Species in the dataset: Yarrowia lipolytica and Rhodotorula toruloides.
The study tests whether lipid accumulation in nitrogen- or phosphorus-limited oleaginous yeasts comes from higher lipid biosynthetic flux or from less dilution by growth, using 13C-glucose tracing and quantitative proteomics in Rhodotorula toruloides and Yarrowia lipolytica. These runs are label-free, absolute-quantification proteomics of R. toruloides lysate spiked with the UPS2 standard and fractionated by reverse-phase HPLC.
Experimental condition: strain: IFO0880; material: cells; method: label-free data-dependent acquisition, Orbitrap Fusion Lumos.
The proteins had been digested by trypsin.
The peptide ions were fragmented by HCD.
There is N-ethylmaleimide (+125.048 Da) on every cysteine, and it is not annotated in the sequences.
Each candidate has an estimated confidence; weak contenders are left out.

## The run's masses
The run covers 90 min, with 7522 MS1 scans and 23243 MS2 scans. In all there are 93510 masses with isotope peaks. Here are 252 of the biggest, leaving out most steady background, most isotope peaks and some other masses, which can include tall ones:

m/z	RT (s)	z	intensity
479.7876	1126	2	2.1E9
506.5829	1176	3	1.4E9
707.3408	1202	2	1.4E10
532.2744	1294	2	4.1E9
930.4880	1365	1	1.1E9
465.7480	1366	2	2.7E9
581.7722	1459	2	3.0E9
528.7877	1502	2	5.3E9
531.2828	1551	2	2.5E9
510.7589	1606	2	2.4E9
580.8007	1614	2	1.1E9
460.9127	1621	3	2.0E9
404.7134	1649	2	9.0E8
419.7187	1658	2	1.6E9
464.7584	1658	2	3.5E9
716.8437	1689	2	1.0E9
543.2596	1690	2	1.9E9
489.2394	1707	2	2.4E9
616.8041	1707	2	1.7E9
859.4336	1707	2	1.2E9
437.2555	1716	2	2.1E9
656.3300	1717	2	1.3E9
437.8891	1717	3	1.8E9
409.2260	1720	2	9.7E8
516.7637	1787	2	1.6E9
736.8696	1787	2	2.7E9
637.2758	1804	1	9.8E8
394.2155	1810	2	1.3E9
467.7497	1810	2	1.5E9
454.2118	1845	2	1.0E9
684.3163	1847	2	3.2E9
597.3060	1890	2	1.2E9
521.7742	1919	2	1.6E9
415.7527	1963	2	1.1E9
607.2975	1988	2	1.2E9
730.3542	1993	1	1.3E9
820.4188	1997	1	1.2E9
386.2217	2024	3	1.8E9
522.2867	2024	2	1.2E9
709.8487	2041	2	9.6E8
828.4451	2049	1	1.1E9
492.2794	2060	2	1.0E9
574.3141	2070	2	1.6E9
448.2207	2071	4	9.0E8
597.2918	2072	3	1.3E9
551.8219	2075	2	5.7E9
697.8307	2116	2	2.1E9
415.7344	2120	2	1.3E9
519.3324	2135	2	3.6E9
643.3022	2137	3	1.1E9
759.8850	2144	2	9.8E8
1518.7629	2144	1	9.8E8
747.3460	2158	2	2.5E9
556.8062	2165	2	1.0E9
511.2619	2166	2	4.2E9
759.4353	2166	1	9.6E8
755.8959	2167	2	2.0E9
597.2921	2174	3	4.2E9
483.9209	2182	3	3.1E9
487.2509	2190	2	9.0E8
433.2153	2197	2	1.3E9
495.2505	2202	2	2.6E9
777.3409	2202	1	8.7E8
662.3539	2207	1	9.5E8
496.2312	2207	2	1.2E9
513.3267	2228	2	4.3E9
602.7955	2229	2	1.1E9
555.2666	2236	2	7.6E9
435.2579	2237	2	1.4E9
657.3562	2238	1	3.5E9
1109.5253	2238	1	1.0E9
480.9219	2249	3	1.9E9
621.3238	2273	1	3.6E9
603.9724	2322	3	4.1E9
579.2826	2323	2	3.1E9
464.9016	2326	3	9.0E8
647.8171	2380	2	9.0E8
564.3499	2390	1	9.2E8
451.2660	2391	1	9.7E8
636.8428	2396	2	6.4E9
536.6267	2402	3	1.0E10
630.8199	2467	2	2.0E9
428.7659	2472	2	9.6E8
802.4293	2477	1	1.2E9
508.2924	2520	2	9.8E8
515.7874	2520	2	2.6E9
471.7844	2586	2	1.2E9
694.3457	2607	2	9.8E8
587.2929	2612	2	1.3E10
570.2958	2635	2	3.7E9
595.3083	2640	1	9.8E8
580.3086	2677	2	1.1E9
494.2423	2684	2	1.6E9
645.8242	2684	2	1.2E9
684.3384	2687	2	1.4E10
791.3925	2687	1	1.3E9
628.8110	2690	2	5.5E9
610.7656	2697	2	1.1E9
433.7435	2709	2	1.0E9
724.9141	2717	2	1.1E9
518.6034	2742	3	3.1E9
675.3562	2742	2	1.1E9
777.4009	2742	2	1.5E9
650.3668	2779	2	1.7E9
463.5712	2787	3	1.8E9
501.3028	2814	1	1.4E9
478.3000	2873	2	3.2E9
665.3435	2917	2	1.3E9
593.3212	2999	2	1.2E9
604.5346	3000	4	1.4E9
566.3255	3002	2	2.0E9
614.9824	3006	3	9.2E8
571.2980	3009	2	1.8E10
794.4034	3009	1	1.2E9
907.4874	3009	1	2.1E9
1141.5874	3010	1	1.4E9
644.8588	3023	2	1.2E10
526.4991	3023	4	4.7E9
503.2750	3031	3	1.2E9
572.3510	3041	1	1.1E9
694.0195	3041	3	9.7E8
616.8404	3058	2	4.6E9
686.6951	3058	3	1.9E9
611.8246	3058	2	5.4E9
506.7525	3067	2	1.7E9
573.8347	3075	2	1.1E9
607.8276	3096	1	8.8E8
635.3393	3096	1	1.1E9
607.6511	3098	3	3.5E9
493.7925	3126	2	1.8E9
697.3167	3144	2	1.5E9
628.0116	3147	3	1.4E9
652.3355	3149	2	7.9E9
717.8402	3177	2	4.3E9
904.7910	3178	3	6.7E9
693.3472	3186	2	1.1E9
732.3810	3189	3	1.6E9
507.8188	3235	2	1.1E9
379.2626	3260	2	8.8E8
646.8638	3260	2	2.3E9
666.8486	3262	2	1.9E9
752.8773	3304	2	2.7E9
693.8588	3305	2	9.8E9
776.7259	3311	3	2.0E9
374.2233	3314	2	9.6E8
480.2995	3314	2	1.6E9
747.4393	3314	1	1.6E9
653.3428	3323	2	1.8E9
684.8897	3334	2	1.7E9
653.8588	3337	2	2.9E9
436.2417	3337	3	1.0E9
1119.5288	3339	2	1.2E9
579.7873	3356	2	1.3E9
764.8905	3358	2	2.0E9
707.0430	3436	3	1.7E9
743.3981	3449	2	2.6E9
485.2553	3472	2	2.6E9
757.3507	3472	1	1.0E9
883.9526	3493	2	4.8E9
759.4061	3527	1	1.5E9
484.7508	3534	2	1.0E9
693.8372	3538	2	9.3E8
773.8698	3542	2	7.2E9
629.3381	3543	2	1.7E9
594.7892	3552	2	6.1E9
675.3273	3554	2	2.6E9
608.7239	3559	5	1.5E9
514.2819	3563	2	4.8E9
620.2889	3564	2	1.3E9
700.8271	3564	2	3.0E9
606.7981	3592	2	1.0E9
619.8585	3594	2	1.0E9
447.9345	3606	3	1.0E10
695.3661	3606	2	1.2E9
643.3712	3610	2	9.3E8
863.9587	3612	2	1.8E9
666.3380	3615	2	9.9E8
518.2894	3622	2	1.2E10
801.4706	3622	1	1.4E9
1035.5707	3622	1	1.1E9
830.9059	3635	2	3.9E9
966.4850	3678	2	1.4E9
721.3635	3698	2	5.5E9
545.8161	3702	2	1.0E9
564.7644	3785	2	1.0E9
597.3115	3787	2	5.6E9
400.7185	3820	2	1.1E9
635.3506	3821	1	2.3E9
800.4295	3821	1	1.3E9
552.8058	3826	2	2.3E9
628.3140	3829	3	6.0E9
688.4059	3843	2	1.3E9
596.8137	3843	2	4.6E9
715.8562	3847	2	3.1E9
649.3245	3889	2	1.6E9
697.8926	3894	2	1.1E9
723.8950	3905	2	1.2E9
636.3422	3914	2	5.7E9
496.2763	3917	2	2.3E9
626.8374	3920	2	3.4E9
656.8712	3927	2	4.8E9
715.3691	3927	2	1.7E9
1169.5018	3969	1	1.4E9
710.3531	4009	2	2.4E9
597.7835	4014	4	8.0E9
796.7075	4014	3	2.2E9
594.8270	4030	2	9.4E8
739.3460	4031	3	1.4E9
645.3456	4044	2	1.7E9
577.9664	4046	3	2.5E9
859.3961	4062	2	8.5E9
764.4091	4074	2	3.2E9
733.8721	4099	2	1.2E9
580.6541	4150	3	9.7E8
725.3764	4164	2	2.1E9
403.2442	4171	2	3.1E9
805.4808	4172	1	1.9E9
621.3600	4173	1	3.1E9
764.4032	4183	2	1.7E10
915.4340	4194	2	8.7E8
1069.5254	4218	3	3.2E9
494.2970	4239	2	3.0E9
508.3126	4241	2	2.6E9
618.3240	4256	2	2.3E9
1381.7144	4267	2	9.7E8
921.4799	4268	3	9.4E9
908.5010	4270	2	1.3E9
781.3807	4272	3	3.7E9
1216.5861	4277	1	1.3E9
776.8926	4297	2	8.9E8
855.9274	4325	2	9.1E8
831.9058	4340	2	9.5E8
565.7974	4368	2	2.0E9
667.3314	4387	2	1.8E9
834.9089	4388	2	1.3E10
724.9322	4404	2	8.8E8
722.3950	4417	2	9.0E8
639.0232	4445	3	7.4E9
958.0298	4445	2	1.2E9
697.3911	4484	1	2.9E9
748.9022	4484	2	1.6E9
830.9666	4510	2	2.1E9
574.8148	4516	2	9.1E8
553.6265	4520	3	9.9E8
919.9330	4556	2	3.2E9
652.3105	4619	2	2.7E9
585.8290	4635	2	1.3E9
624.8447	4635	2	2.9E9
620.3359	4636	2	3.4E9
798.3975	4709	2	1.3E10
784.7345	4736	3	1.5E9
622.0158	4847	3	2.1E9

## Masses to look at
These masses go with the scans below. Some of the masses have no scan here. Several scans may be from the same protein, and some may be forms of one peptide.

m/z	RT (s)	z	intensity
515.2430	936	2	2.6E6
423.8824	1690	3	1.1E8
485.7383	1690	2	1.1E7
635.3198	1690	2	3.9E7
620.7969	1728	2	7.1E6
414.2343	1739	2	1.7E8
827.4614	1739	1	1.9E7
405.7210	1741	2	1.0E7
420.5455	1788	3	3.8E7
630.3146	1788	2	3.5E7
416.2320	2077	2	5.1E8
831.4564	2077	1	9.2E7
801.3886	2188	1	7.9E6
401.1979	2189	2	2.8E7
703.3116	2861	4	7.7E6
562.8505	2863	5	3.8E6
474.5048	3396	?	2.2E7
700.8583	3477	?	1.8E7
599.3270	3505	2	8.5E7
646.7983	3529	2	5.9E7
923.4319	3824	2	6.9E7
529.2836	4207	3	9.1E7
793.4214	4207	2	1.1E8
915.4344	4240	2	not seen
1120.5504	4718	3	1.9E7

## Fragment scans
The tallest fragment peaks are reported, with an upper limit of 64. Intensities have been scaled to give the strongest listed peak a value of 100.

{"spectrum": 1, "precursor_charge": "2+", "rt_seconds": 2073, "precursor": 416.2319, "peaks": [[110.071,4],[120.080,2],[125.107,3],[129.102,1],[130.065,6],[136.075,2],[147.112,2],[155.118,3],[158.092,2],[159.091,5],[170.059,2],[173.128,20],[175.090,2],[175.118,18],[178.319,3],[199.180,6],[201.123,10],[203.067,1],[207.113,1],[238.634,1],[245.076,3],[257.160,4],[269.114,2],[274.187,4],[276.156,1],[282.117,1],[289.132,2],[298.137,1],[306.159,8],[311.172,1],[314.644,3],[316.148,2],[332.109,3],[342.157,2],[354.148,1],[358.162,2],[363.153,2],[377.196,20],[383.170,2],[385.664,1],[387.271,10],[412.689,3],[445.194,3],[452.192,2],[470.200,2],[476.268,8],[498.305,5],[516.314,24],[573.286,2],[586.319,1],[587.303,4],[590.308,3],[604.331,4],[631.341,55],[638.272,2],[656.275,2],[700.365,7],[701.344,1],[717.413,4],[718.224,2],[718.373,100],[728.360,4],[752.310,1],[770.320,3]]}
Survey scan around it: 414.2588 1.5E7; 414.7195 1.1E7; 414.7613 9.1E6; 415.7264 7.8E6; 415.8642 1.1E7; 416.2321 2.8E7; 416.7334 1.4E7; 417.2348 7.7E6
Candidates, best first:
  LSDELVR (confidence 99%)
Source protein: MICOS complex subunit MIC12 (RHTO0S_07e04126g, A0A061B7B2)
Peak annotations:
* 175.118 = y1
* 274.187 = y2
* 387.271 = y3
* 516.314 = y4
* 631.341 = y5
* 718.373 = y6
* 201.123 = b2
* 316.148 = b3
* 445.194 = b4
* 158.092 = y1-NH3
* 257.160 = y2-NH3
* 498.305 = y4-H2O
* 700.365 = y6-H2O
* 701.344 = y6-NH3
* 298.137 = b3-H2O
* 173.128 = a2
* 203.067 = int SD
* 245.076 = int DE
* 332.109 = int SDE
* 358.162 = int DEL
Likely also present: SGHTSWNVAMR, 3+, precursor 415.86. Ions: y2 306.159, y3 377.196, b4 383.170, b5 470.200, y4 476.268, y5 590.308, b6 656.275, b7 770.320

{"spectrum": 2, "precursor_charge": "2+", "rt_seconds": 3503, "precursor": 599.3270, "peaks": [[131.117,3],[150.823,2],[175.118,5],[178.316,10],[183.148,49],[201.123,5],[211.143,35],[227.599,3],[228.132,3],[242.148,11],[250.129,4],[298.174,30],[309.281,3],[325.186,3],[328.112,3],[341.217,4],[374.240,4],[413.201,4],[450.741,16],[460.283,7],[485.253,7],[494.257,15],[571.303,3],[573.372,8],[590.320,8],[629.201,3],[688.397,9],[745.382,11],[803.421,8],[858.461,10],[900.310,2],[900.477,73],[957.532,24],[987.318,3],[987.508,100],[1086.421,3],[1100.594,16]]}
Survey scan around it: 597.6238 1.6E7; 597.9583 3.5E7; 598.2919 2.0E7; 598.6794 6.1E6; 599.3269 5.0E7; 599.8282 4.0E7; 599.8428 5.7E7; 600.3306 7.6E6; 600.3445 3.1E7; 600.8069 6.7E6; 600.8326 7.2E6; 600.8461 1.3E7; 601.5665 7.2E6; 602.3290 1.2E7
Candidates, best first:
  PLSPDDIATLR (confidence 95%)
Source protein: Kinesin-like protein (FGENESH: predicted gene_3.616, A0A0K3C9B0)
Peak annotations:
* 175.118 = y1
* 460.283 = y4
* 573.372 = y5
* 688.397 = y6
* 803.421 = y7
* 900.477 = y8
* 450.741 = y8++
* 987.508 = y9
* 494.257 = y9++
* 1100.594 = y10
* 211.143 = b2
* 298.174 = b3
* 485.253 = y9-H2O++
* 183.148 = a2
* 590.320 = parent-H2O++
* 201.123 = int LS
* 328.112 = int PDD
* 413.201 = int LSPD

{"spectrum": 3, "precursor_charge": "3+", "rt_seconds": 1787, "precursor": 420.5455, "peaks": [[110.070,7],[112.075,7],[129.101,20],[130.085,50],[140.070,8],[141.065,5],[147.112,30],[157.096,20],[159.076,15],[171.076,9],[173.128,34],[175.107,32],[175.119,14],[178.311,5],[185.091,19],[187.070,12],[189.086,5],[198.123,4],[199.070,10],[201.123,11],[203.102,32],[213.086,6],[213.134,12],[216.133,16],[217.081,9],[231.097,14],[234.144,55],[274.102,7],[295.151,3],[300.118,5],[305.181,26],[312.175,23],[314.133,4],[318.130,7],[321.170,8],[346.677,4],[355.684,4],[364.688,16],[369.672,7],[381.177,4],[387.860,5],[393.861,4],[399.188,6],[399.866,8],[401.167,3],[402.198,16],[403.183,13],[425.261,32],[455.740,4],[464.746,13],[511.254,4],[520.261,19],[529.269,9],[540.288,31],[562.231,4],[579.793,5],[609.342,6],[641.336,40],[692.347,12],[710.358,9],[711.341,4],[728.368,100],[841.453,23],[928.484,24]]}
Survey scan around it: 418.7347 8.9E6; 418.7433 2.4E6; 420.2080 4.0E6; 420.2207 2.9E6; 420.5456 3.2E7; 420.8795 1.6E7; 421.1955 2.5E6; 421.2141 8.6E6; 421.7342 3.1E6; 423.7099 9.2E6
Candidates, best first:
  TTESLSTDLHR (confidence 99%)
Source protein: MICOS complex subunit MIC12 (RHTO0S_07e04126g, A0A061B7B2)
Peak annotations:
* 175.119 = y1
* 312.175 = y2
* 425.261 = y3
* 213.134 = y3++
* 540.288 = y4
* 641.336 = y5
* 321.170 = y5++
* 728.368 = y6
* 364.688 = y6++
* 841.453 = y7
* 928.484 = y8
* 464.746 = y8++
* 529.269 = y9++
* 579.793 = y10++
* 203.102 = b2
* 295.151 = y2-NH3
* 710.358 = y6-H2O
* 711.341 = y6-NH3
* 355.684 = y6-H2O++
* 455.740 = y8-H2O++
* 520.261 = y9-H2O++
* 185.091 = b2-H2O
* 314.133 = b3-H2O
* 401.167 = b4-H2O
* 175.107 = a2
* 171.076 = int ST-H2O
* 173.128 = int SL-CO
* 189.086 = int ST
* 199.070 = int ES-H2O
* 201.123 = int SL
* 213.086 = int TE-H2O
* 217.081 = int ES
* 231.097 = int TE
* 300.118 = int TES-H2O
* 318.130 = int TES
* 110.070 = immonium H

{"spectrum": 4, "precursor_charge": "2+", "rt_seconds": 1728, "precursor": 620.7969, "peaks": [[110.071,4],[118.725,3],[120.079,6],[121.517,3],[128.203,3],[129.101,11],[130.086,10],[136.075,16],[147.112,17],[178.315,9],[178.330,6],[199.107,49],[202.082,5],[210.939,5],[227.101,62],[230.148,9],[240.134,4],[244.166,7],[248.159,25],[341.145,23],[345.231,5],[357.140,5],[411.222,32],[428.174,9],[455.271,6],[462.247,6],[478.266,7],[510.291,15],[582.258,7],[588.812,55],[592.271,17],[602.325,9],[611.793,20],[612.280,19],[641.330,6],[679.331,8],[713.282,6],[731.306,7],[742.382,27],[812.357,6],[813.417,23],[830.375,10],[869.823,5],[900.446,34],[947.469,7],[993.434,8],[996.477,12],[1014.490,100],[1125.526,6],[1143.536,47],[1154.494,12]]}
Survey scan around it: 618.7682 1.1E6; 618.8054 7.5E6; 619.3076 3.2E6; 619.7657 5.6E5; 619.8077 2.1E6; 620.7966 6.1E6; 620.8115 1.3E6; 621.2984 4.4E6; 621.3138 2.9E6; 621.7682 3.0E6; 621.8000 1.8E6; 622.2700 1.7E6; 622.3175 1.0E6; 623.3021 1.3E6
Candidates, best first:
  PENSATMVYTK (confidence 99%)
Source protein: Glycoside hydrolase superfamily (AAT19DRAFT_9135, A0A2T0AJ65)
Peak annotations:
* 147.112 = y1
* 248.159 = y2
* 411.222 = y3
* 510.291 = y4
* 641.330 = y5
* 742.382 = y6
* 813.417 = y7
* 900.446 = y8
* 1014.490 = y9
* 1143.536 = y10
* 227.101 = b2
* 341.145 = b3
* 428.174 = b4
* 731.306 = b7
* 830.375 = b8
* 993.434 = b9
* 129.101 = y1-H2O
* 130.086 = y1-NH3
* 230.148 = y2-H2O
* 996.477 = y9-H2O
* 1125.526 = y10-H2O
* 582.258 = b6-H2O
* 713.282 = b7-H2O
* 812.357 = b8-H2O
* 199.107 = a2
* 611.793 = parent-H2O++
* 612.280 = parent-NH3++
* 202.082 = int NS
* 136.075 = immonium Y

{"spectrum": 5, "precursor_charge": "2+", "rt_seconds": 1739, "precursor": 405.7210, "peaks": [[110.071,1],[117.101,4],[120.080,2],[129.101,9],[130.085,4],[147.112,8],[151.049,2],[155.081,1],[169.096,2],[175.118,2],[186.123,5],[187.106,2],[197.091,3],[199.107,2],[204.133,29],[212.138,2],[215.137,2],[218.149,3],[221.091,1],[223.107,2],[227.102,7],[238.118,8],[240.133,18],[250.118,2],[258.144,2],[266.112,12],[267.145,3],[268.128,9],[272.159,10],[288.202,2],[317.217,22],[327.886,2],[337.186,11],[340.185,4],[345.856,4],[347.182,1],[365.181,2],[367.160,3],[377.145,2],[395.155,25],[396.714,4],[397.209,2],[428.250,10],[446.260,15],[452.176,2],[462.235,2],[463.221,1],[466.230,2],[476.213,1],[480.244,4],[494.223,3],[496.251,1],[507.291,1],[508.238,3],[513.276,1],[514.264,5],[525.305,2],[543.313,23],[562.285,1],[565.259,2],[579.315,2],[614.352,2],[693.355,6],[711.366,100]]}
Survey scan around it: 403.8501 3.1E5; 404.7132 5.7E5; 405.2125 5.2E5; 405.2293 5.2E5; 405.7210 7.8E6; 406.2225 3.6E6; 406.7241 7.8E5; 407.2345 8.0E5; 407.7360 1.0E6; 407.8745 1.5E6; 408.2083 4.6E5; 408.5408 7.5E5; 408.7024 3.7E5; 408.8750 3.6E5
Candidates, best first:
  VN(-nh3)APEIGK (confidence 75%)
Source protein: Glycoside hydrolase superfamily (AAT19DRAFT_9135, A0A2T0AJ65), if the peptide is right
Peak annotations:
* 147.112 = y1
* 204.133 = y2
* 317.217 = y3
* 446.260 = y4
* 543.313 = y5
* 272.159 = y5++
* 614.352 = y6
* 711.366 = y7
* 197.091 = b2
* 268.128 = b3
* 365.181 = b4
* 494.223 = b5
* 129.101 = y1-H2O
* 130.085 = y1-NH3
* 186.123 = y2-H2O
* 187.106 = y2-NH3
* 428.250 = y4-H2O
* 525.305 = y5-H2O
* 693.355 = y7-H2O
* 347.182 = y7-H2O++
* 250.118 = b3-H2O
* 476.213 = b5-H2O
* 169.096 = a2
* 240.133 = a3
* 337.186 = a4
* 466.230 = a5
* 396.714 = parent-H2O++
* 397.209 = parent-NH3++
* 199.107 = int PE-CO
* 227.102 = int PE
* 266.112 = int N(-nh3)AP
* 340.185 = int PEI
* 395.155 = int N(-nh3)APE

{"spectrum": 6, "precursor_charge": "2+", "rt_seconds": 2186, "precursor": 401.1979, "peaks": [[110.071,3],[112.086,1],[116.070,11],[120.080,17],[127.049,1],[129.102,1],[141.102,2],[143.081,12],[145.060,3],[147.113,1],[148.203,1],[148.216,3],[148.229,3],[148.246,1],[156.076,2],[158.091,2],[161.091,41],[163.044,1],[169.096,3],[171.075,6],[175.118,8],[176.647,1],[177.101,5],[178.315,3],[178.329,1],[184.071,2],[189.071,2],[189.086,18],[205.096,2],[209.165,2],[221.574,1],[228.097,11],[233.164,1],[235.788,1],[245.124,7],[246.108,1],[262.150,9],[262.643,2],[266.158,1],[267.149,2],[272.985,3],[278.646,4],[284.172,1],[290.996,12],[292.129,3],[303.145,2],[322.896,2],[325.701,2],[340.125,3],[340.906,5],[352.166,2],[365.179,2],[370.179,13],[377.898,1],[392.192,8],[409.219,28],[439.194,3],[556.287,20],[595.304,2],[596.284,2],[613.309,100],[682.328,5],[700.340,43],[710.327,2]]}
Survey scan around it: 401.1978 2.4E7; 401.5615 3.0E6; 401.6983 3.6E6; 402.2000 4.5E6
Candidates, best first:
  TSGFFSR (confidence 99%)
Source protein: Kinesin-like protein (FGENESH: predicted gene_3.616, A0A0K3C9B0)
Peak annotations:
* 175.118 = y1
* 262.150 = y2
* 409.219 = y3
* 556.287 = y4
* 278.646 = y4++
* 613.309 = y5
* 700.340 = y6
* 189.086 = b2
* 246.108 = b3
* 158.091 = y1-NH3
* 245.124 = y2-NH3
* 595.304 = y5-H2O
* 596.284 = y5-NH3
* 682.328 = y6-H2O
* 171.075 = b2-H2O
* 228.097 = b3-H2O
* 161.091 = a2
* 392.192 = parent-H2O++
* 127.049 = int SG-H2O
* 145.060 = int SG
* 177.101 = int GF-CO
* 205.096 = int GF
* 292.129 = int SGF
* 352.166 = int GFF
* 439.194 = int SGFF
* 112.086 = immonium R-NH3
* 120.080 = immonium F

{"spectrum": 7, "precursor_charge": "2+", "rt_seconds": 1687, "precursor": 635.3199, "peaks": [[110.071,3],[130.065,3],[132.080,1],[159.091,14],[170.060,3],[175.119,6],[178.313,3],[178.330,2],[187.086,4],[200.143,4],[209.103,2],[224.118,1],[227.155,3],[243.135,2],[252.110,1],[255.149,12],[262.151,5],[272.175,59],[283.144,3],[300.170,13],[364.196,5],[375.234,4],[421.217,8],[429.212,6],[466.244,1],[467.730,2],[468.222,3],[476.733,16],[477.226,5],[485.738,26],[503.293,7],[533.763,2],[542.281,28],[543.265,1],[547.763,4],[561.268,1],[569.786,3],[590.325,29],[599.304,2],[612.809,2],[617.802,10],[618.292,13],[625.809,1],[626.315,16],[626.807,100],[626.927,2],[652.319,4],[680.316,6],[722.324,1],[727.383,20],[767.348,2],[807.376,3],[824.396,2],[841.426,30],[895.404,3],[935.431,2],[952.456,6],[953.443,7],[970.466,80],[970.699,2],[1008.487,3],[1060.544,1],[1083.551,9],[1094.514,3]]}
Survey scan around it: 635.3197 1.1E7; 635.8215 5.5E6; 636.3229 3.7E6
Candidates, best first:
  WIENHSQLSR (confidence 99%)
Source protein: BY PROTMAP: gi|472582936|gb|EMS20598.1| aldo-keto reductase [Rhodosporidium toruloides NP11] gi|647396731|emb|CDR39204.1| RHTO0S04e02784g1_1 [Rhodosporidium toruloides] (FGENESH: predicted gene_9.244, A0A0K3CK25)
Peak annotations:
* 175.119 = y1
* 262.151 = y2
* 375.234 = y3
* 503.293 = y4
* 590.325 = y5
* 727.383 = y6
* 364.196 = y6++
* 841.426 = y7
* 421.217 = y7++
* 970.466 = y8
* 485.738 = y8++
* 1083.551 = y9
* 542.281 = y9++
* 300.170 = b2
* 429.212 = b3
* 680.316 = b5
* 767.348 = b6
* 895.404 = b7
* 1008.487 = b8
* 824.396 = y7-NH3
* 952.456 = y8-H2O
* 953.443 = y8-NH3
* 476.733 = y8-H2O++
* 477.226 = y8-NH3++
* 533.763 = y9-NH3++
* 272.175 = a2
* 652.319 = a5
* 626.315 = parent-H2O++
* 626.807 = parent-NH3++
* 243.135 = int IE
* 252.110 = int NH
* 110.071 = immonium H
* 159.091 = immonium W

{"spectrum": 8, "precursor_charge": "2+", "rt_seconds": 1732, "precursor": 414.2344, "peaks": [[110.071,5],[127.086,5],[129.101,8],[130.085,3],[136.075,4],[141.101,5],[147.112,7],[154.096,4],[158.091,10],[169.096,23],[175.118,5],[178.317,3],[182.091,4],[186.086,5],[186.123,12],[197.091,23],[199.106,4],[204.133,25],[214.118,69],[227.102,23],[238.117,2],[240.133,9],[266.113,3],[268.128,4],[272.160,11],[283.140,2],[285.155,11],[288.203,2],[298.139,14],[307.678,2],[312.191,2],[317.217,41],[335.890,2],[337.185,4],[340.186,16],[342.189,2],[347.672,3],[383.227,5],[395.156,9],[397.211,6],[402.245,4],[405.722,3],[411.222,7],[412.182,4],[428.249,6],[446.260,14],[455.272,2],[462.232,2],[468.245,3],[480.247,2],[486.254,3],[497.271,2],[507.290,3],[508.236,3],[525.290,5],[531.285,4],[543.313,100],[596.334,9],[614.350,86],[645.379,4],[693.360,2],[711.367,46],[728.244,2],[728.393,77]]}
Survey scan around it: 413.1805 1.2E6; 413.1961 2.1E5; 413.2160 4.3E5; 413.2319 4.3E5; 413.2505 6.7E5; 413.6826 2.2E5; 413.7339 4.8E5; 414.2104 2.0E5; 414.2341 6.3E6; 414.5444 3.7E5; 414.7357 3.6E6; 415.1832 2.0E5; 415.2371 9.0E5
Candidates, best first:
  VNAPEIGK (confidence 99%)
Source protein: Glycoside hydrolase superfamily (AAT19DRAFT_9135, A0A2T0AJ65)
Peak annotations:
* 147.112 = y1
* 204.133 = y2
* 317.217 = y3
* 446.260 = y4
* 543.313 = y5
* 272.160 = y5++
* 614.350 = y6
* 307.678 = y6++
* 728.393 = y7
* 214.118 = b2
* 285.155 = b3
* 129.101 = y1-H2O
* 130.085 = y1-NH3
* 428.249 = y4-H2O
* 596.334 = y6-H2O
* 711.367 = y7-NH3
* 197.091 = b2-NH3
* 268.128 = b3-NH3
* 186.123 = a2
* 405.722 = parent-NH3++
* 141.101 = int AP-CO
* 158.091 = int NA-CO
* 169.096 = int AP
* 186.086 = int NA
* 199.106 = int PE-CO
* 227.102 = int PE
* 283.140 = int NAP
* 298.139 = int APE
* 340.186 = int PEI
* 397.211 = int PEIG
* 411.222 = int APEI
* 412.182 = int NAPE

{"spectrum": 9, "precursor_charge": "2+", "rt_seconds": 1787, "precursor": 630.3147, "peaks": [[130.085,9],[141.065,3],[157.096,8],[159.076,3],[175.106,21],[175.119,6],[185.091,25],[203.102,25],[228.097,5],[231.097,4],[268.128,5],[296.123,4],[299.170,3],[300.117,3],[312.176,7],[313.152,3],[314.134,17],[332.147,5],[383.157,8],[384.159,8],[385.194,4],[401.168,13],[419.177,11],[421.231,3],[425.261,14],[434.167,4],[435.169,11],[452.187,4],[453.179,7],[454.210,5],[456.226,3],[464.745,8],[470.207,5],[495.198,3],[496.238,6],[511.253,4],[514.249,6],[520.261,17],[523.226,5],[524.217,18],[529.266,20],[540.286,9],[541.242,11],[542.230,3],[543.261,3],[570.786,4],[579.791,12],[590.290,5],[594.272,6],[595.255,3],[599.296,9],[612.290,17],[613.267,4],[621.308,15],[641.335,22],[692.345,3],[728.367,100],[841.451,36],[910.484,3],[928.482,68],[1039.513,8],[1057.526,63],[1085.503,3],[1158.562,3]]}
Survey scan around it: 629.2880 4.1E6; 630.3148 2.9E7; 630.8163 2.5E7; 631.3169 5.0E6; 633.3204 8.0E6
Same neutral mass as scan 3, in a different charge state and at about the same time. Recurring here: that scan's y4, y5, y6, y7, y8, y8++, y9++ and y10++.
Candidates, best first:
  TTESLSTDLHR (confidence 99%)
Source protein: MICOS complex subunit MIC12 (RHTO0S_07e04126g, A0A061B7B2)
Peak annotations:
* 175.119 = y1
* 312.176 = y2
* 425.261 = y3
* 540.286 = y4
* 641.335 = y5
* 728.367 = y6
* 841.451 = y7
* 421.231 = y7++
* 928.482 = y8
* 464.745 = y8++
* 1057.526 = y9
* 529.266 = y9++
* 1158.562 = y10
* 579.791 = y10++
* 203.102 = b2
* 332.147 = b3
* 419.177 = b4
* 1085.503 = b10
* 543.261 = b10++
* 910.484 = y8-H2O
* 456.226 = y8-NH3++
* 1039.513 = y9-H2O
* 520.261 = y9-H2O++
* 570.786 = y10-H2O++
* 185.091 = b2-H2O
* 314.134 = b3-H2O
* 401.168 = b4-H2O
* 514.249 = b5-H2O
* 175.106 = a2
* 621.308 = parent-H2O++
* 231.097 = int TE

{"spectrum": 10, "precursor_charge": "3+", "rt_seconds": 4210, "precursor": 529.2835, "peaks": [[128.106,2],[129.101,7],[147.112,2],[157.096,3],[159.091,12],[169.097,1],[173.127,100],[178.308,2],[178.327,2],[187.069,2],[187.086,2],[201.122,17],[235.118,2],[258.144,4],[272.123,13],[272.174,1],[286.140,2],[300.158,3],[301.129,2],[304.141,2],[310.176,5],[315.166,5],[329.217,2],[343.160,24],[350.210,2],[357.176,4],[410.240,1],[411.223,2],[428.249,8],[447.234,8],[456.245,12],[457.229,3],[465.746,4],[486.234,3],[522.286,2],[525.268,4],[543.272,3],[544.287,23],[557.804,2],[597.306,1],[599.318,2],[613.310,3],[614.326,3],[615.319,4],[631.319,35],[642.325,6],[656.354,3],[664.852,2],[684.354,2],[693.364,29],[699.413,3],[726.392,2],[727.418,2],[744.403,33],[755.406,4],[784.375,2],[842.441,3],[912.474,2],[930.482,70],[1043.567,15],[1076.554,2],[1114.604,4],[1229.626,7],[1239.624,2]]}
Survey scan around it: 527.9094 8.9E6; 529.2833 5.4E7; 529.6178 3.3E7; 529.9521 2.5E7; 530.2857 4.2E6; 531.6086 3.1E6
Candidates, best first:
  SLGVDAIWLSPHYK (confidence 99%)
Source protein: Glycoside hydrolase superfamily (AAT19DRAFT_9135, A0A2T0AJ65)
Peak annotations:
* 147.112 = y1
* 310.176 = y2
* 447.234 = y3
* 544.287 = y4
* 631.319 = y5
* 744.403 = y6
* 930.482 = y7
* 465.746 = y7++
* 1043.567 = y8
* 522.286 = y8++
* 1114.604 = y9
* 557.804 = y9++
* 1229.626 = y10
* 615.319 = y10++
* 664.852 = y11++
* 693.364 = y12++
* 201.122 = b2
* 258.144 = b3
* 543.272 = b6
* 842.441 = b8
* 129.101 = y1-H2O
* 613.310 = y5-H2O
* 726.392 = y6-H2O
* 912.474 = y7-H2O
* 457.229 = y7-NH3++
* 684.354 = y12-H2O++
* 525.268 = b6-H2O
* 173.127 = a2
* 157.096 = int GV
* 187.069 = int DA
* 235.118 = int PH
* 272.123 = int GVD
* 286.140 = int VDA
* 301.129 = int HY
* 343.160 = int GVDA
* 486.234 = int DAIW
* 159.091 = immonium W

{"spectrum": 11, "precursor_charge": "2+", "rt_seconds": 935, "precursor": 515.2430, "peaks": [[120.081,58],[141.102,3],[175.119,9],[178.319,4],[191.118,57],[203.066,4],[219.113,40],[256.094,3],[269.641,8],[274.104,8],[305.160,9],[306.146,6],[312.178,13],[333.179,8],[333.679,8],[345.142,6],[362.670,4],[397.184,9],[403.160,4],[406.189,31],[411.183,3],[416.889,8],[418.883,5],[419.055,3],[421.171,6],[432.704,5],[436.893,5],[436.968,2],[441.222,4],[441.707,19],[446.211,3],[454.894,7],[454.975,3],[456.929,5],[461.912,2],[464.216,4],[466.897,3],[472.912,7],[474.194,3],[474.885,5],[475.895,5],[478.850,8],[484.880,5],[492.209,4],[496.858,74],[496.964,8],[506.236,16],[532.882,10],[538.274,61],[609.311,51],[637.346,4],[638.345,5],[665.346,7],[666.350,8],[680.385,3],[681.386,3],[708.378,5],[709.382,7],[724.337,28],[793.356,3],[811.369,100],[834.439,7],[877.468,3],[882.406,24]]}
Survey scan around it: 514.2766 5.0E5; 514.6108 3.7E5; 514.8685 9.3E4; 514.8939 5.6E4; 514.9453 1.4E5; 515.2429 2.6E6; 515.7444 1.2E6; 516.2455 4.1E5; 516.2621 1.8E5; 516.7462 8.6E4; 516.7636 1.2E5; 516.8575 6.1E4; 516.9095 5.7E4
Candidates, best first:
  FASDAPEHR (confidence 99%)
Source protein: Glycoside hydrolase superfamily (AAT19DRAFT_9135, A0A2T0AJ65)
Peak annotations:
* 175.119 = y1
* 312.178 = y2
* 441.222 = y3
* 538.274 = y4
* 269.641 = y4++
* 609.311 = y5
* 305.160 = y5++
* 724.337 = y6
* 362.670 = y6++
* 811.369 = y7
* 406.189 = y7++
* 882.406 = y8
* 441.707 = y8++
* 219.113 = b2
* 306.146 = b3
* 421.171 = b4
* 492.209 = b5
* 793.356 = y7-H2O
* 397.184 = y7-H2O++
* 432.704 = y8-H2O++
* 403.160 = b4-H2O
* 474.194 = b5-H2O
* 191.118 = a2
* 464.216 = a5
* 506.236 = parent-H2O++
* 203.066 = int SD
* 256.094 = int ASD-H2O
* 274.104 = int ASD
* 345.142 = int ASDA
* 120.081 = immonium F

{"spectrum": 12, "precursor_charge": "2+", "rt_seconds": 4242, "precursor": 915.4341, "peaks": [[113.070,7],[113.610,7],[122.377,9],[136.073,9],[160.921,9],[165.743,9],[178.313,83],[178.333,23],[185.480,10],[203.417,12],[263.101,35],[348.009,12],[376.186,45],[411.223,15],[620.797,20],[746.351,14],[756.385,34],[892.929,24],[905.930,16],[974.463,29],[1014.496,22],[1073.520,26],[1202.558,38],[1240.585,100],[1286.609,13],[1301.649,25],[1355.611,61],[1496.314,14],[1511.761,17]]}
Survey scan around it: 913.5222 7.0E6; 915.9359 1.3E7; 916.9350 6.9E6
Candidates, best first:
  FDLVDPENSATMVYTK (confidence 90%)
Source protein: Glycoside hydrolase superfamily (AAT19DRAFT_9135, A0A2T0AJ65)
Peak annotations:
* 411.223 = y3
* 1014.496 = y9
* 1240.585 = y11
* 620.797 = y11++
* 1355.611 = y12
* 263.101 = b2
* 376.186 = b3
* 136.073 = immonium Y

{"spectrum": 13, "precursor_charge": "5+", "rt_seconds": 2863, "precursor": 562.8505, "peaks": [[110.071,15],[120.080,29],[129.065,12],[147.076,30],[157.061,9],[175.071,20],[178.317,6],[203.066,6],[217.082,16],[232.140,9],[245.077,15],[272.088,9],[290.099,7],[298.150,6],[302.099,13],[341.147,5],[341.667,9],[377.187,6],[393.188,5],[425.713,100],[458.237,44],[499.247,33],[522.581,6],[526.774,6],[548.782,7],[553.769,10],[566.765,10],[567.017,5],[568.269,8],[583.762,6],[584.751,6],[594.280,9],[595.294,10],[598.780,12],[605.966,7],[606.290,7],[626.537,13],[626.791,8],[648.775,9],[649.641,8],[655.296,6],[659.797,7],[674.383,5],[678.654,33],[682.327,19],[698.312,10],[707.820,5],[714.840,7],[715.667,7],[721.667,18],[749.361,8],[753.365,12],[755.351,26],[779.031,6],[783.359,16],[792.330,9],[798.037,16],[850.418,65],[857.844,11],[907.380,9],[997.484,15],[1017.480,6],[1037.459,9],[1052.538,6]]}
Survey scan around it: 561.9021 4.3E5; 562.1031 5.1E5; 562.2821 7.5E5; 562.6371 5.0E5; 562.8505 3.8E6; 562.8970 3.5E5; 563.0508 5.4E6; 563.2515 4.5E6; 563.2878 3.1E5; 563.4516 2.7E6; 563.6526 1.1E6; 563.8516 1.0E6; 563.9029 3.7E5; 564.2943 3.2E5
Candidates, best first:
  SSDEGATESMLHHGSGMVFPASHPEGR (confidence 99%)
Source protein: histidine kinase (FGENESH: predicted gene_1.16, A0A0K3C6R1)
Peak annotations:
* 232.140 = y2
* 458.237 = y4
* 595.294 = y5
* 298.150 = y5++
* 682.327 = y6
* 341.667 = y6++
* 753.365 = y7
* 377.187 = y7++
* 850.418 = y8
* 425.713 = y8++
* 997.484 = y9
* 499.247 = y9++
* 548.782 = y10++
* 714.840 = y14++
* 522.581 = y15+++
* 568.269 = y16+++
* 605.966 = y17+++
* 649.641 = y18+++
* 1017.480 = y19++
* 678.654 = y19+++
* 721.667 = y20+++
* 755.351 = y21+++
* 779.031 = y22+++
* 798.037 = y23+++
* 175.071 = b2
* 290.099 = b3
* 792.330 = b16++
* 857.844 = b17++
* 907.380 = b18++
* 157.061 = b2-H2O
* 272.088 = b3-H2O
* 147.076 = a2
* 129.065 = int GA
* 203.066 = int SD
* 217.082 = int ES
* 245.077 = int DE
* 302.099 = int DEG
* 393.188 = int PASH
* 110.071 = immonium H
* 120.080 = immonium F

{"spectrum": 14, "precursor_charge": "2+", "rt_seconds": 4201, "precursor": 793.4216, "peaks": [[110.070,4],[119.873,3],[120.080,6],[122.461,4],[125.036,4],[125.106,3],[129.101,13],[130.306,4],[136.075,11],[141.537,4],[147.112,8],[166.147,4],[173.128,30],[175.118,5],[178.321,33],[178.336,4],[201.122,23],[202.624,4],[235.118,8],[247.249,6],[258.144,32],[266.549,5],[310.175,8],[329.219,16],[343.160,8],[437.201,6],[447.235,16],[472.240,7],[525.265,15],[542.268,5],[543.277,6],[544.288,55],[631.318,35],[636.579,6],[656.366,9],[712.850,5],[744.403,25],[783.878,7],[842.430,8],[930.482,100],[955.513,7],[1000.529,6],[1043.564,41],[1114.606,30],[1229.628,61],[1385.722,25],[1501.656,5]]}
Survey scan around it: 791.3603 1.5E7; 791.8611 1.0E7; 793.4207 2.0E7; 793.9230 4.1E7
The same neutral mass as scan 10, in a different charge state and at about the same time. The peaks in common include that scan's y3, y4, y5, y6, y7, y8, y9 and y10.
Candidates, best first:
  SLGVDAIWLSPHYK (confidence 99%)
Source protein: Glycoside hydrolase superfamily (AAT19DRAFT_9135, A0A2T0AJ65)
Peak annotations:
* 147.112 = y1
* 310.175 = y2
* 447.235 = y3
* 544.288 = y4
* 631.318 = y5
* 744.403 = y6
* 930.482 = y7
* 1043.564 = y8
* 1114.606 = y9
* 1229.628 = y10
* 1385.722 = y12
* 201.122 = b2
* 258.144 = b3
* 472.240 = b5
* 543.277 = b6
* 656.366 = b7
* 842.430 = b8
* 955.513 = b9
* 129.101 = y1-H2O
* 525.265 = b6-H2O
* 173.128 = a2
* 235.118 = int PH
* 343.160 = int GVDA
* 110.070 = immonium H
* 136.075 = immonium Y

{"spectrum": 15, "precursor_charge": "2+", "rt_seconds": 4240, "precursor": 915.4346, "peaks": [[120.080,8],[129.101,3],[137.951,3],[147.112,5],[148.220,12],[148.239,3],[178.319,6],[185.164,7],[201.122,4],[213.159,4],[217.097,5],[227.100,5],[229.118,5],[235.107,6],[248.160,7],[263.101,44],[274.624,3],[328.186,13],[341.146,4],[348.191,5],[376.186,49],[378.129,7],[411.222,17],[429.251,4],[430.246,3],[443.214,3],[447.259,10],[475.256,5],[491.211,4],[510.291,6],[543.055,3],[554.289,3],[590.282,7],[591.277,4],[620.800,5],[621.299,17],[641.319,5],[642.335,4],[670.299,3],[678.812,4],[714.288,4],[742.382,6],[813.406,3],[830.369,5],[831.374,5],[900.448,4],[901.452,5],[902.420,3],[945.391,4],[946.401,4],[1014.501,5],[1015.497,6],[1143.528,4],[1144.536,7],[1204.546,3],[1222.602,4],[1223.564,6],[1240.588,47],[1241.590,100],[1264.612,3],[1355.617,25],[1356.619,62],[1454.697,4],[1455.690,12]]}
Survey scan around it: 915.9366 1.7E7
Same precursor as scan 12 and at about the same time. The peaks in common include that scan's b2, b3, y3, y9, y11, y11++ and y12.
Candidates, best first:
  FDLVDPENSATMVYTK (confidence 99%)
Source protein: Glycoside hydrolase superfamily (AAT19DRAFT_9135, A0A2T0AJ65)
Peak annotations:
* 147.112 = y1
* 248.160 = y2
* 411.222 = y3
* 510.291 = y4
* 742.382 = y6
* 813.406 = y7
* 900.448 = y8
* 1014.501 = y9
* 1143.528 = y10
* 1240.588 = y11
* 620.800 = y11++
* 1355.617 = y12
* 1454.697 = y13
* 263.101 = b2
* 376.186 = b3
* 475.256 = b4
* 590.282 = b5
* 129.101 = y1-H2O
* 1223.564 = y11-NH3
* 235.107 = a2
* 348.191 = a3
* 447.259 = a4
* 185.164 = int LV-CO
* 201.122 = int DL-CO
* 213.159 = int LV
* 227.100 = int PE
* 229.118 = int DL
* 328.186 = int DLV
* 341.146 = int PEN
* 443.214 = int DLVD
* 120.080 = immonium F

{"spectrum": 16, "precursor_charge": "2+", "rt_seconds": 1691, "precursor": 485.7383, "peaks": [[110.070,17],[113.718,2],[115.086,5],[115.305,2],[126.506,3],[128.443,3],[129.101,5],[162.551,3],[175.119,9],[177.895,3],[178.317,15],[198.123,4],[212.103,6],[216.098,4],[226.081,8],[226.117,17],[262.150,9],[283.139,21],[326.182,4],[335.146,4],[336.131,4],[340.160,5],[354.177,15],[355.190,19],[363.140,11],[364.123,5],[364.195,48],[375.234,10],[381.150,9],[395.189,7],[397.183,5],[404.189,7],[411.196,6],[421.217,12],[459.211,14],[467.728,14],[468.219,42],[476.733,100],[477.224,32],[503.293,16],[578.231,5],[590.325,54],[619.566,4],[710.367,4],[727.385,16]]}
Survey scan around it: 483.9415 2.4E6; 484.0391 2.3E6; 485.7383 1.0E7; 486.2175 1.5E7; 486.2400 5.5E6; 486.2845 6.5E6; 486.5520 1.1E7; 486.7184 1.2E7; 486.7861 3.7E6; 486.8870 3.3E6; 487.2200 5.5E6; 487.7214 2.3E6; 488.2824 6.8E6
Against scan 7, the neutral mass is about 299.16 Da lighter. The two peak together, so the shorter may have broken off the longer in the ion source. The peaks in common include scan 7's y1, y2, y3, y4, y5, y6, y6++ and y7++. Moved by the same mass: scan 7's b5 to 381.150 (b3 here).
Candidates, best first:
  ENHSQLSR (confidence 99%)
Source protein: BY PROTMAP: gi|472582936|gb|EMS20598.1| aldo-keto reductase [Rhodosporidium toruloides NP11] gi|647396731|emb|CDR39204.1| RHTO0S04e02784g1_1 [Rhodosporidium toruloides] (FGENESH: predicted gene_9.244, A0A0K3CK25)
Peak annotations:
* 175.119 = y1
* 262.150 = y2
* 375.234 = y3
* 503.293 = y4
* 590.325 = y5
* 727.385 = y6
* 364.195 = y6++
* 421.217 = y7++
* 381.150 = b3
* 355.190 = y6-H2O++
* 226.081 = b2-H2O
* 363.140 = b3-H2O
* 364.123 = b3-NH3
* 578.231 = b5-H2O
* 216.098 = a2
* 476.733 = parent-H2O++
* 477.224 = parent-NH3++
* 110.070 = immonium H

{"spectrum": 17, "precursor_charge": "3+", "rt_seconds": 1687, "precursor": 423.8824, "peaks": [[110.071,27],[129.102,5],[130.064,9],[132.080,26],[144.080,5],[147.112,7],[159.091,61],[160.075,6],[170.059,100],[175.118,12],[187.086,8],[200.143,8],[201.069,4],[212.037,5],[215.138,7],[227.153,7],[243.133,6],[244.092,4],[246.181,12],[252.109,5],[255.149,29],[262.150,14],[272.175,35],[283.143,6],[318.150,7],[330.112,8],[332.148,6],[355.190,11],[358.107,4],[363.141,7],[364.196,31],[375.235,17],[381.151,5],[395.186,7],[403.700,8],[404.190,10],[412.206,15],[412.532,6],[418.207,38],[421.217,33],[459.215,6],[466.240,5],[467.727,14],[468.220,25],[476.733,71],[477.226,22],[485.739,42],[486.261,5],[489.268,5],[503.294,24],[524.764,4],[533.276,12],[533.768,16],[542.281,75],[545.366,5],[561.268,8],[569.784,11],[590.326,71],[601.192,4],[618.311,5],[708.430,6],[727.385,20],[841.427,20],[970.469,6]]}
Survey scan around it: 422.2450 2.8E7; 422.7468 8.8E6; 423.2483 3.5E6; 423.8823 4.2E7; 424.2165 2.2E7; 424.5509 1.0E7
The same neutral mass as scan 7, at another charge and at about the same time. Shared peaks include that scan's y5, y6, y6++, y7, y7++, y8, y8++ and y9++.
Candidates, best first:
  WIENHSQLSR (confidence 99%)
Source protein: BY PROTMAP: gi|472582936|gb|EMS20598.1| aldo-keto reductase [Rhodosporidium toruloides NP11] gi|647396731|emb|CDR39204.1| RHTO0S04e02784g1_1 [Rhodosporidium toruloides] (FGENESH: predicted gene_9.244, A0A0K3CK25)
Peak annotations:
* 175.118 = y1
* 262.150 = y2
* 375.235 = y3
* 503.294 = y4
* 590.326 = y5
* 727.385 = y6
* 364.196 = y6++
* 841.427 = y7
* 421.217 = y7++
* 970.469 = y8
* 485.739 = y8++
* 542.281 = y9++
* 355.190 = y6-H2O++
* 476.733 = y8-H2O++
* 477.226 = y8-NH3++
* 533.276 = y9-H2O++
* 533.768 = y9-NH3++
* 332.148 = b5-NH3++
* 272.175 = a2
* 418.207 = parent-NH3+++
* 215.138 = int IE-CO
* 243.133 = int IE
* 244.092 = int EN
* 252.109 = int NH
* 363.141 = int ENH-H2O
* 381.151 = int ENH
* 466.240 = int HSQL
* 110.071 = immonium H
* 159.091 = immonium W

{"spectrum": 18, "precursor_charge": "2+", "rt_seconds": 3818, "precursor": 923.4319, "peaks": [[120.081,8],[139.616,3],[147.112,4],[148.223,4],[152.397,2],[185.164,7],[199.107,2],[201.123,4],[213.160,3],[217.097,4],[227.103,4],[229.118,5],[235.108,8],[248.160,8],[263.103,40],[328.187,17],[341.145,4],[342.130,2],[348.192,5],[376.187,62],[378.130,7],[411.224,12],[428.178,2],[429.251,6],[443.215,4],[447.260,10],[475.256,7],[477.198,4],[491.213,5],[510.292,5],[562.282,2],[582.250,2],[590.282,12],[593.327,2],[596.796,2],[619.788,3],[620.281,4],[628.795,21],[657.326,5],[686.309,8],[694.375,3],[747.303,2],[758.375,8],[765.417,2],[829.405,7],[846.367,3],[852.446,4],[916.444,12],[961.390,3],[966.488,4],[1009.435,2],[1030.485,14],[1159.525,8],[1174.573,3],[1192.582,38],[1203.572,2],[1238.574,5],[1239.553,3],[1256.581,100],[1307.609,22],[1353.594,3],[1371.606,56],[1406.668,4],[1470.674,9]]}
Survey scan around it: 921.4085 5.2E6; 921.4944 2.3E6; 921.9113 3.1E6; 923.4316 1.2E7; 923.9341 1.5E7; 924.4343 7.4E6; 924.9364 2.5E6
Relative to scan 15, the neutral mass is about 15.99 Da heavier. Shared peaks include scan 15's b2, b3, b4, b5, y1, y2, y3 and y4. Shifted by that mass: scan 15's y6 to 758.375, y7 to 829.405, y8 to 916.444, y9 to 1030.485, y10 to 1159.525.
Candidates, best first:
  FDLVDPENSATM(ox)VYTK (confidence 99%)
Source protein: Glycoside hydrolase superfamily (AAT19DRAFT_9135, A0A2T0AJ65)
Peak annotations:
* 147.112 = y1
* 248.160 = y2
* 411.224 = y3
* 510.292 = y4
* 657.326 = y5
* 758.375 = y6
* 829.405 = y7
* 916.444 = y8
* 1030.485 = y9
* 1159.525 = y10
* 1256.581 = y11
* 628.795 = y11++
* 1371.606 = y12
* 686.309 = y12++
* 1470.674 = y13
* 263.103 = b2
* 376.187 = b3
* 475.256 = b4
* 590.282 = b5
* 593.327 = y5-CH4SO
* 694.375 = y6-CH4SO
* 765.417 = y7-CH4SO
* 852.446 = y8-CH4SO
* 966.488 = y9-CH4SO
* 1192.582 = y11-CH4SO
* 1238.574 = y11-H2O
* 1239.553 = y11-NH3
* 596.796 = y11-CH4SO++
* 619.788 = y11-H2O++
* 620.281 = y11-NH3++
* 1307.609 = y12-CH4SO
* 1353.594 = y12-H2O
* 235.108 = a2
* 348.192 = a3
* 447.260 = a4
* 185.164 = int LV-CO
* 199.107 = int PE-CO
* 201.123 = int DL-CO
* 213.160 = int LV
* 227.103 = int PE
* 229.118 = int DL
* 328.187 = int DLV
* 341.145 = int PEN
* 342.130 = int DPE
* 428.178 = int PENS
* 443.215 = int DLVD
* 120.081 = immonium F

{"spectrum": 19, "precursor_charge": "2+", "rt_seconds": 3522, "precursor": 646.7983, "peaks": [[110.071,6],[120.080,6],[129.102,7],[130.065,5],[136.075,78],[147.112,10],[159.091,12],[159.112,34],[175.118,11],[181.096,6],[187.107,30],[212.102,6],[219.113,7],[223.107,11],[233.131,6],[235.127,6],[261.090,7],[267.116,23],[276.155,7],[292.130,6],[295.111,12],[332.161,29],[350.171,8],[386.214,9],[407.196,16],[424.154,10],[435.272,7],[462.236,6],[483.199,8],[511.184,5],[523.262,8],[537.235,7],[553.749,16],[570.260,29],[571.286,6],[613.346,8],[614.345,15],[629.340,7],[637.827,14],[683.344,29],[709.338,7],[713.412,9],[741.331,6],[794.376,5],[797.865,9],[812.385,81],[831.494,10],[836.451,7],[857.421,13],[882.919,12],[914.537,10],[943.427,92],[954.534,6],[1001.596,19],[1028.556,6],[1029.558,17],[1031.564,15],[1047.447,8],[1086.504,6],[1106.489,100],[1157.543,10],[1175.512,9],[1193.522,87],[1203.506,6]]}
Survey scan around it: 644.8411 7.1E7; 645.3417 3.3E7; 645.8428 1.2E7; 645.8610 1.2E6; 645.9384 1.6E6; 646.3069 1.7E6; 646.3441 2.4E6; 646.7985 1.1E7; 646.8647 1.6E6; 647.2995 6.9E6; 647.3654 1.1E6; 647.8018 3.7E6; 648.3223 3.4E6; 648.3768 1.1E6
Candidates, best first:
  VSYMEIYMEK (confidence 99%)
Source protein: Kinesin-like protein (FGENESH: predicted gene_3.616, A0A0K3C9B0)
Peak annotations:
* 147.112 = y1
* 276.155 = y2
* 407.196 = y3
* 570.260 = y4
* 683.344 = y5
* 812.385 = y6
* 943.427 = y7
* 1106.489 = y8
* 553.749 = y8++
* 1193.522 = y9
* 187.107 = b2
* 350.171 = b3
* 129.102 = y1-H2O
* 794.376 = y6-H2O
* 1175.512 = y9-H2O
* 332.161 = b3-H2O
* 159.112 = a2
* 261.090 = int ME
* 267.116 = int YM-CO
* 295.111 = int YM
* 424.154 = int YME
* 511.184 = int SYME
* 537.235 = int YMEI
* 136.075 = immonium Y

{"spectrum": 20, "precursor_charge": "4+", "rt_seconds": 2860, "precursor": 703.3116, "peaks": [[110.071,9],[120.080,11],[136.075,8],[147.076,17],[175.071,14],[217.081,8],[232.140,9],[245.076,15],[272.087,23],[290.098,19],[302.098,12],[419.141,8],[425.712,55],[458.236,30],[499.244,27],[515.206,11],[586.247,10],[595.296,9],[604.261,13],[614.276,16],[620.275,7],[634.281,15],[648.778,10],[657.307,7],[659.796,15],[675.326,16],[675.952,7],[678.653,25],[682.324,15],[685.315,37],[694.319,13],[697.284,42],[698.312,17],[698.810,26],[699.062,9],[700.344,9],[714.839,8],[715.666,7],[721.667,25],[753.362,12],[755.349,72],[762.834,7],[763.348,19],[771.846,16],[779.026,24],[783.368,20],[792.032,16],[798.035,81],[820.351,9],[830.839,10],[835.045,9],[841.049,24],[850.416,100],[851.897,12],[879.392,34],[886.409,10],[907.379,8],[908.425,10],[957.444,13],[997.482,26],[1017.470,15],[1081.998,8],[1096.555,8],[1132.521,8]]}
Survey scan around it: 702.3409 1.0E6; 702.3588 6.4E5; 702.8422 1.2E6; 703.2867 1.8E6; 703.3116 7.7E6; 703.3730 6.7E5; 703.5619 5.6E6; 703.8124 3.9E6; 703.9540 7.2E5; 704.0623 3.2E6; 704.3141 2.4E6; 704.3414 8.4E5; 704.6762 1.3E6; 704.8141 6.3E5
The same neutral mass as scan 13, at another charge and at about the same time. Shared peaks include scan 13's y9++, y14++, y19++, y19+++, y20+++, y21+++, y22+++ and y23+++.
Candidates, best first:
  SSDEGATESMLHHGSGMVFPASHPEGR (confidence 99%)
Source protein: histidine kinase (FGENESH: predicted gene_1.16, A0A0K3C6R1)
Peak annotations:
* 232.140 = y2
* 458.236 = y4
* 595.296 = y5
* 682.324 = y6
* 753.362 = y7
* 850.416 = y8
* 425.712 = y8++
* 997.482 = y9
* 499.244 = y9++
* 1096.555 = y10
* 714.839 = y14++
* 783.368 = y15++
* 851.897 = y16++
* 1017.470 = y19++
* 678.653 = y19+++
* 1081.998 = y20++
* 721.667 = y20+++
* 1132.521 = y21++
* 755.349 = y21+++
* 779.026 = y22+++
* 798.035 = y23+++
* 841.049 = y24+++
* 659.796 = y25++++
* 175.071 = b2
* 290.098 = b3
* 419.141 = b4
* 907.379 = b18++
* 272.087 = b3-H2O
* 147.076 = a2
* 698.810 = parent-H2O++++
* 699.062 = parent-NH3++++
* 217.081 = int ES
* 245.076 = int DE
* 302.098 = int DEG
* 110.071 = immonium H
* 120.080 = immonium F

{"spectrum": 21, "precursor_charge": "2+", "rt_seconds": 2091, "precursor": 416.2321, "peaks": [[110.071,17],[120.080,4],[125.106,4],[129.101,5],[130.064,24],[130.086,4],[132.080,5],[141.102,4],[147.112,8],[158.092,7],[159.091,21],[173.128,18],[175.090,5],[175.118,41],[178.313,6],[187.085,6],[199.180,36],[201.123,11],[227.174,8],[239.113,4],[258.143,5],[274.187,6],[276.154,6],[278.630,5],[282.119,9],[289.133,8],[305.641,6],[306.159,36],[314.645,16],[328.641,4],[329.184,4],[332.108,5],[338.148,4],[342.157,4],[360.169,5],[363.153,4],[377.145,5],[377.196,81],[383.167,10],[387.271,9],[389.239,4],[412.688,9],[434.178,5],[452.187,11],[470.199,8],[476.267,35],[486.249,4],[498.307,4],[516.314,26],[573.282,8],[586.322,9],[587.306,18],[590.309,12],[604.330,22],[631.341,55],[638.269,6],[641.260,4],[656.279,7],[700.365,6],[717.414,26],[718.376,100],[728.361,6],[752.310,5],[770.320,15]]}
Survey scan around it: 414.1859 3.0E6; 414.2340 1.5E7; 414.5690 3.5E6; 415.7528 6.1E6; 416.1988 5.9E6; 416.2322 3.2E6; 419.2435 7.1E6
Same precursor as scan 1 and at about the same time. The peaks in common include that scan's b2, y1, y2, y3, y4, y5 and y6.
Candidates, best first:
  LSDELVR (confidence 99%)
Source protein: MICOS complex subunit MIC12 (RHTO0S_07e04126g, A0A061B7B2)
Peak annotations:
* 175.118 = y1
* 274.187 = y2
* 387.271 = y3
* 516.314 = y4
* 631.341 = y5
* 718.376 = y6
* 201.123 = b2
* 158.092 = y1-NH3
* 498.307 = y4-H2O
* 700.365 = y6-H2O
* 173.128 = a2
* 332.108 = int SDE
Likely also present: SGHTSWNVAMR, 3+, precursor 415.86. Ions: b3 282.119, y2 306.159, y3 377.196, b4 383.167, b5 470.199, y4 476.267, y5 590.309, b6 656.279, b7 770.320

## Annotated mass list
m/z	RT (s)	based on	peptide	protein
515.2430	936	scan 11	FASDAPEHR	Glycoside hydrolase superfamily (A0A2T0AJ65)
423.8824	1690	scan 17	WIENHSQLSR	BY PROTMAP: gi|472582936|gb|EMS20598.1| aldo-keto reductase [Rhodosporidium toruloides NP11] gi|647396731|emb|CDR39204.1| RHTO0S04e02784g1_1 [Rhodosporidium toruloides] (A0A0K3CK25)
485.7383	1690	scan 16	ENHSQLSR	BY PROTMAP: gi|472582936|gb|EMS20598.1| aldo-keto reductase [Rhodosporidium toruloides NP11] gi|647396731|emb|CDR39204.1| RHTO0S04e02784g1_1 [Rhodosporidium toruloides] (A0A0K3CK25)
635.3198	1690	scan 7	WIENHSQLSR	BY PROTMAP: gi|472582936|gb|EMS20598.1| aldo-keto reductase [Rhodosporidium toruloides NP11] gi|647396731|emb|CDR39204.1| RHTO0S04e02784g1_1 [Rhodosporidium toruloides] (A0A0K3CK25)
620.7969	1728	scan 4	PENSATMVYTK	Glycoside hydrolase superfamily (A0A2T0AJ65)
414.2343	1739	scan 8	VNAPEIGK	Glycoside hydrolase superfamily (A0A2T0AJ65)
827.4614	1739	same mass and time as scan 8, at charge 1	VNAPEIGK	Glycoside hydrolase superfamily (A0A2T0AJ65)
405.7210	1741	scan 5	VN(-nh3)APEIGK (uncertain)	Glycoside hydrolase superfamily (A0A2T0AJ65), if the peptide is right
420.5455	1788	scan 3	TTESLSTDLHR	MICOS complex subunit MIC12 (A0A061B7B2)
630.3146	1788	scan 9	TTESLSTDLHR	MICOS complex subunit MIC12 (A0A061B7B2)
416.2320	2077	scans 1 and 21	LSDELVR	MICOS complex subunit MIC12 (A0A061B7B2)
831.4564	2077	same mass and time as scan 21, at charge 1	LSDELVR	MICOS complex subunit MIC12 (A0A061B7B2)
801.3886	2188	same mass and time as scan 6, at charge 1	TSGFFSR	Kinesin-like protein (A0A0K3C9B0)
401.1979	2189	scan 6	TSGFFSR	Kinesin-like protein (A0A0K3C9B0)
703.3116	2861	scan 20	SSDEGATESMLHHGSGMVFPASHPEGR	histidine kinase (A0A0K3C6R1)
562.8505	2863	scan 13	SSDEGATESMLHHGSGMVFPASHPEGR	histidine kinase (A0A0K3C6R1)
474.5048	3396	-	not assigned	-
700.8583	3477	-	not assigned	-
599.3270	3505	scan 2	PLSPDDIATLR	Kinesin-like protein (A0A0K3C9B0)
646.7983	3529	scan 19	VSYMEIYMEK	Kinesin-like protein (A0A0K3C9B0)
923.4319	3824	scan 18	FDLVDPENSATM(ox)VYTK	Glycoside hydrolase superfamily (A0A2T0AJ65)
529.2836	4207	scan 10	SLGVDAIWLSPHYK	Glycoside hydrolase superfamily (A0A2T0AJ65)
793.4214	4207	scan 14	SLGVDAIWLSPHYK	Glycoside hydrolase superfamily (A0A2T0AJ65)
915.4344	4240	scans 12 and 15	FDLVDPENSATMVYTK	Glycoside hydrolase superfamily (A0A2T0AJ65)
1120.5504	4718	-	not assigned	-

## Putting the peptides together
- Scans 1, 3, 9 and 21: 2 peptides of MICOS complex subunit MIC12 (RHTO0S_07e04126g, A0A061B7B2). These scans cover residues 28-45 of its 157 residues.
- Scans 2, 6 and 19: 3 peptides of Kinesin-like protein (FGENESH: predicted gene_3.616, A0A0K3C9B0). These scans cover residues 142-151, 611-621 and 939-945 of its 951 residues.
- Scans 4, 8, 10, 11, 12, 14, 15 and 18: 5 peptides of Glycoside hydrolase superfamily (AAT19DRAFT_9135, A0A2T0AJ65). These scans cover residues 2-9, 52-65, 358-366 and 516-531 of its 589 residues. Scan 5 may belong here too.
- Scans 7, 16 and 17: 2 peptides of BY PROTMAP: gi|472582936|gb|EMS20598.1| aldo-keto reductase [Rhodosporidium toruloides NP11] gi|647396731|emb|CDR39204.1| RHTO0S04e02784g1_1 [Rhodosporidium toruloides] (FGENESH: predicted gene_9.244, A0A0K3CK25). These scans cover residues 268-277 of its 336 residues.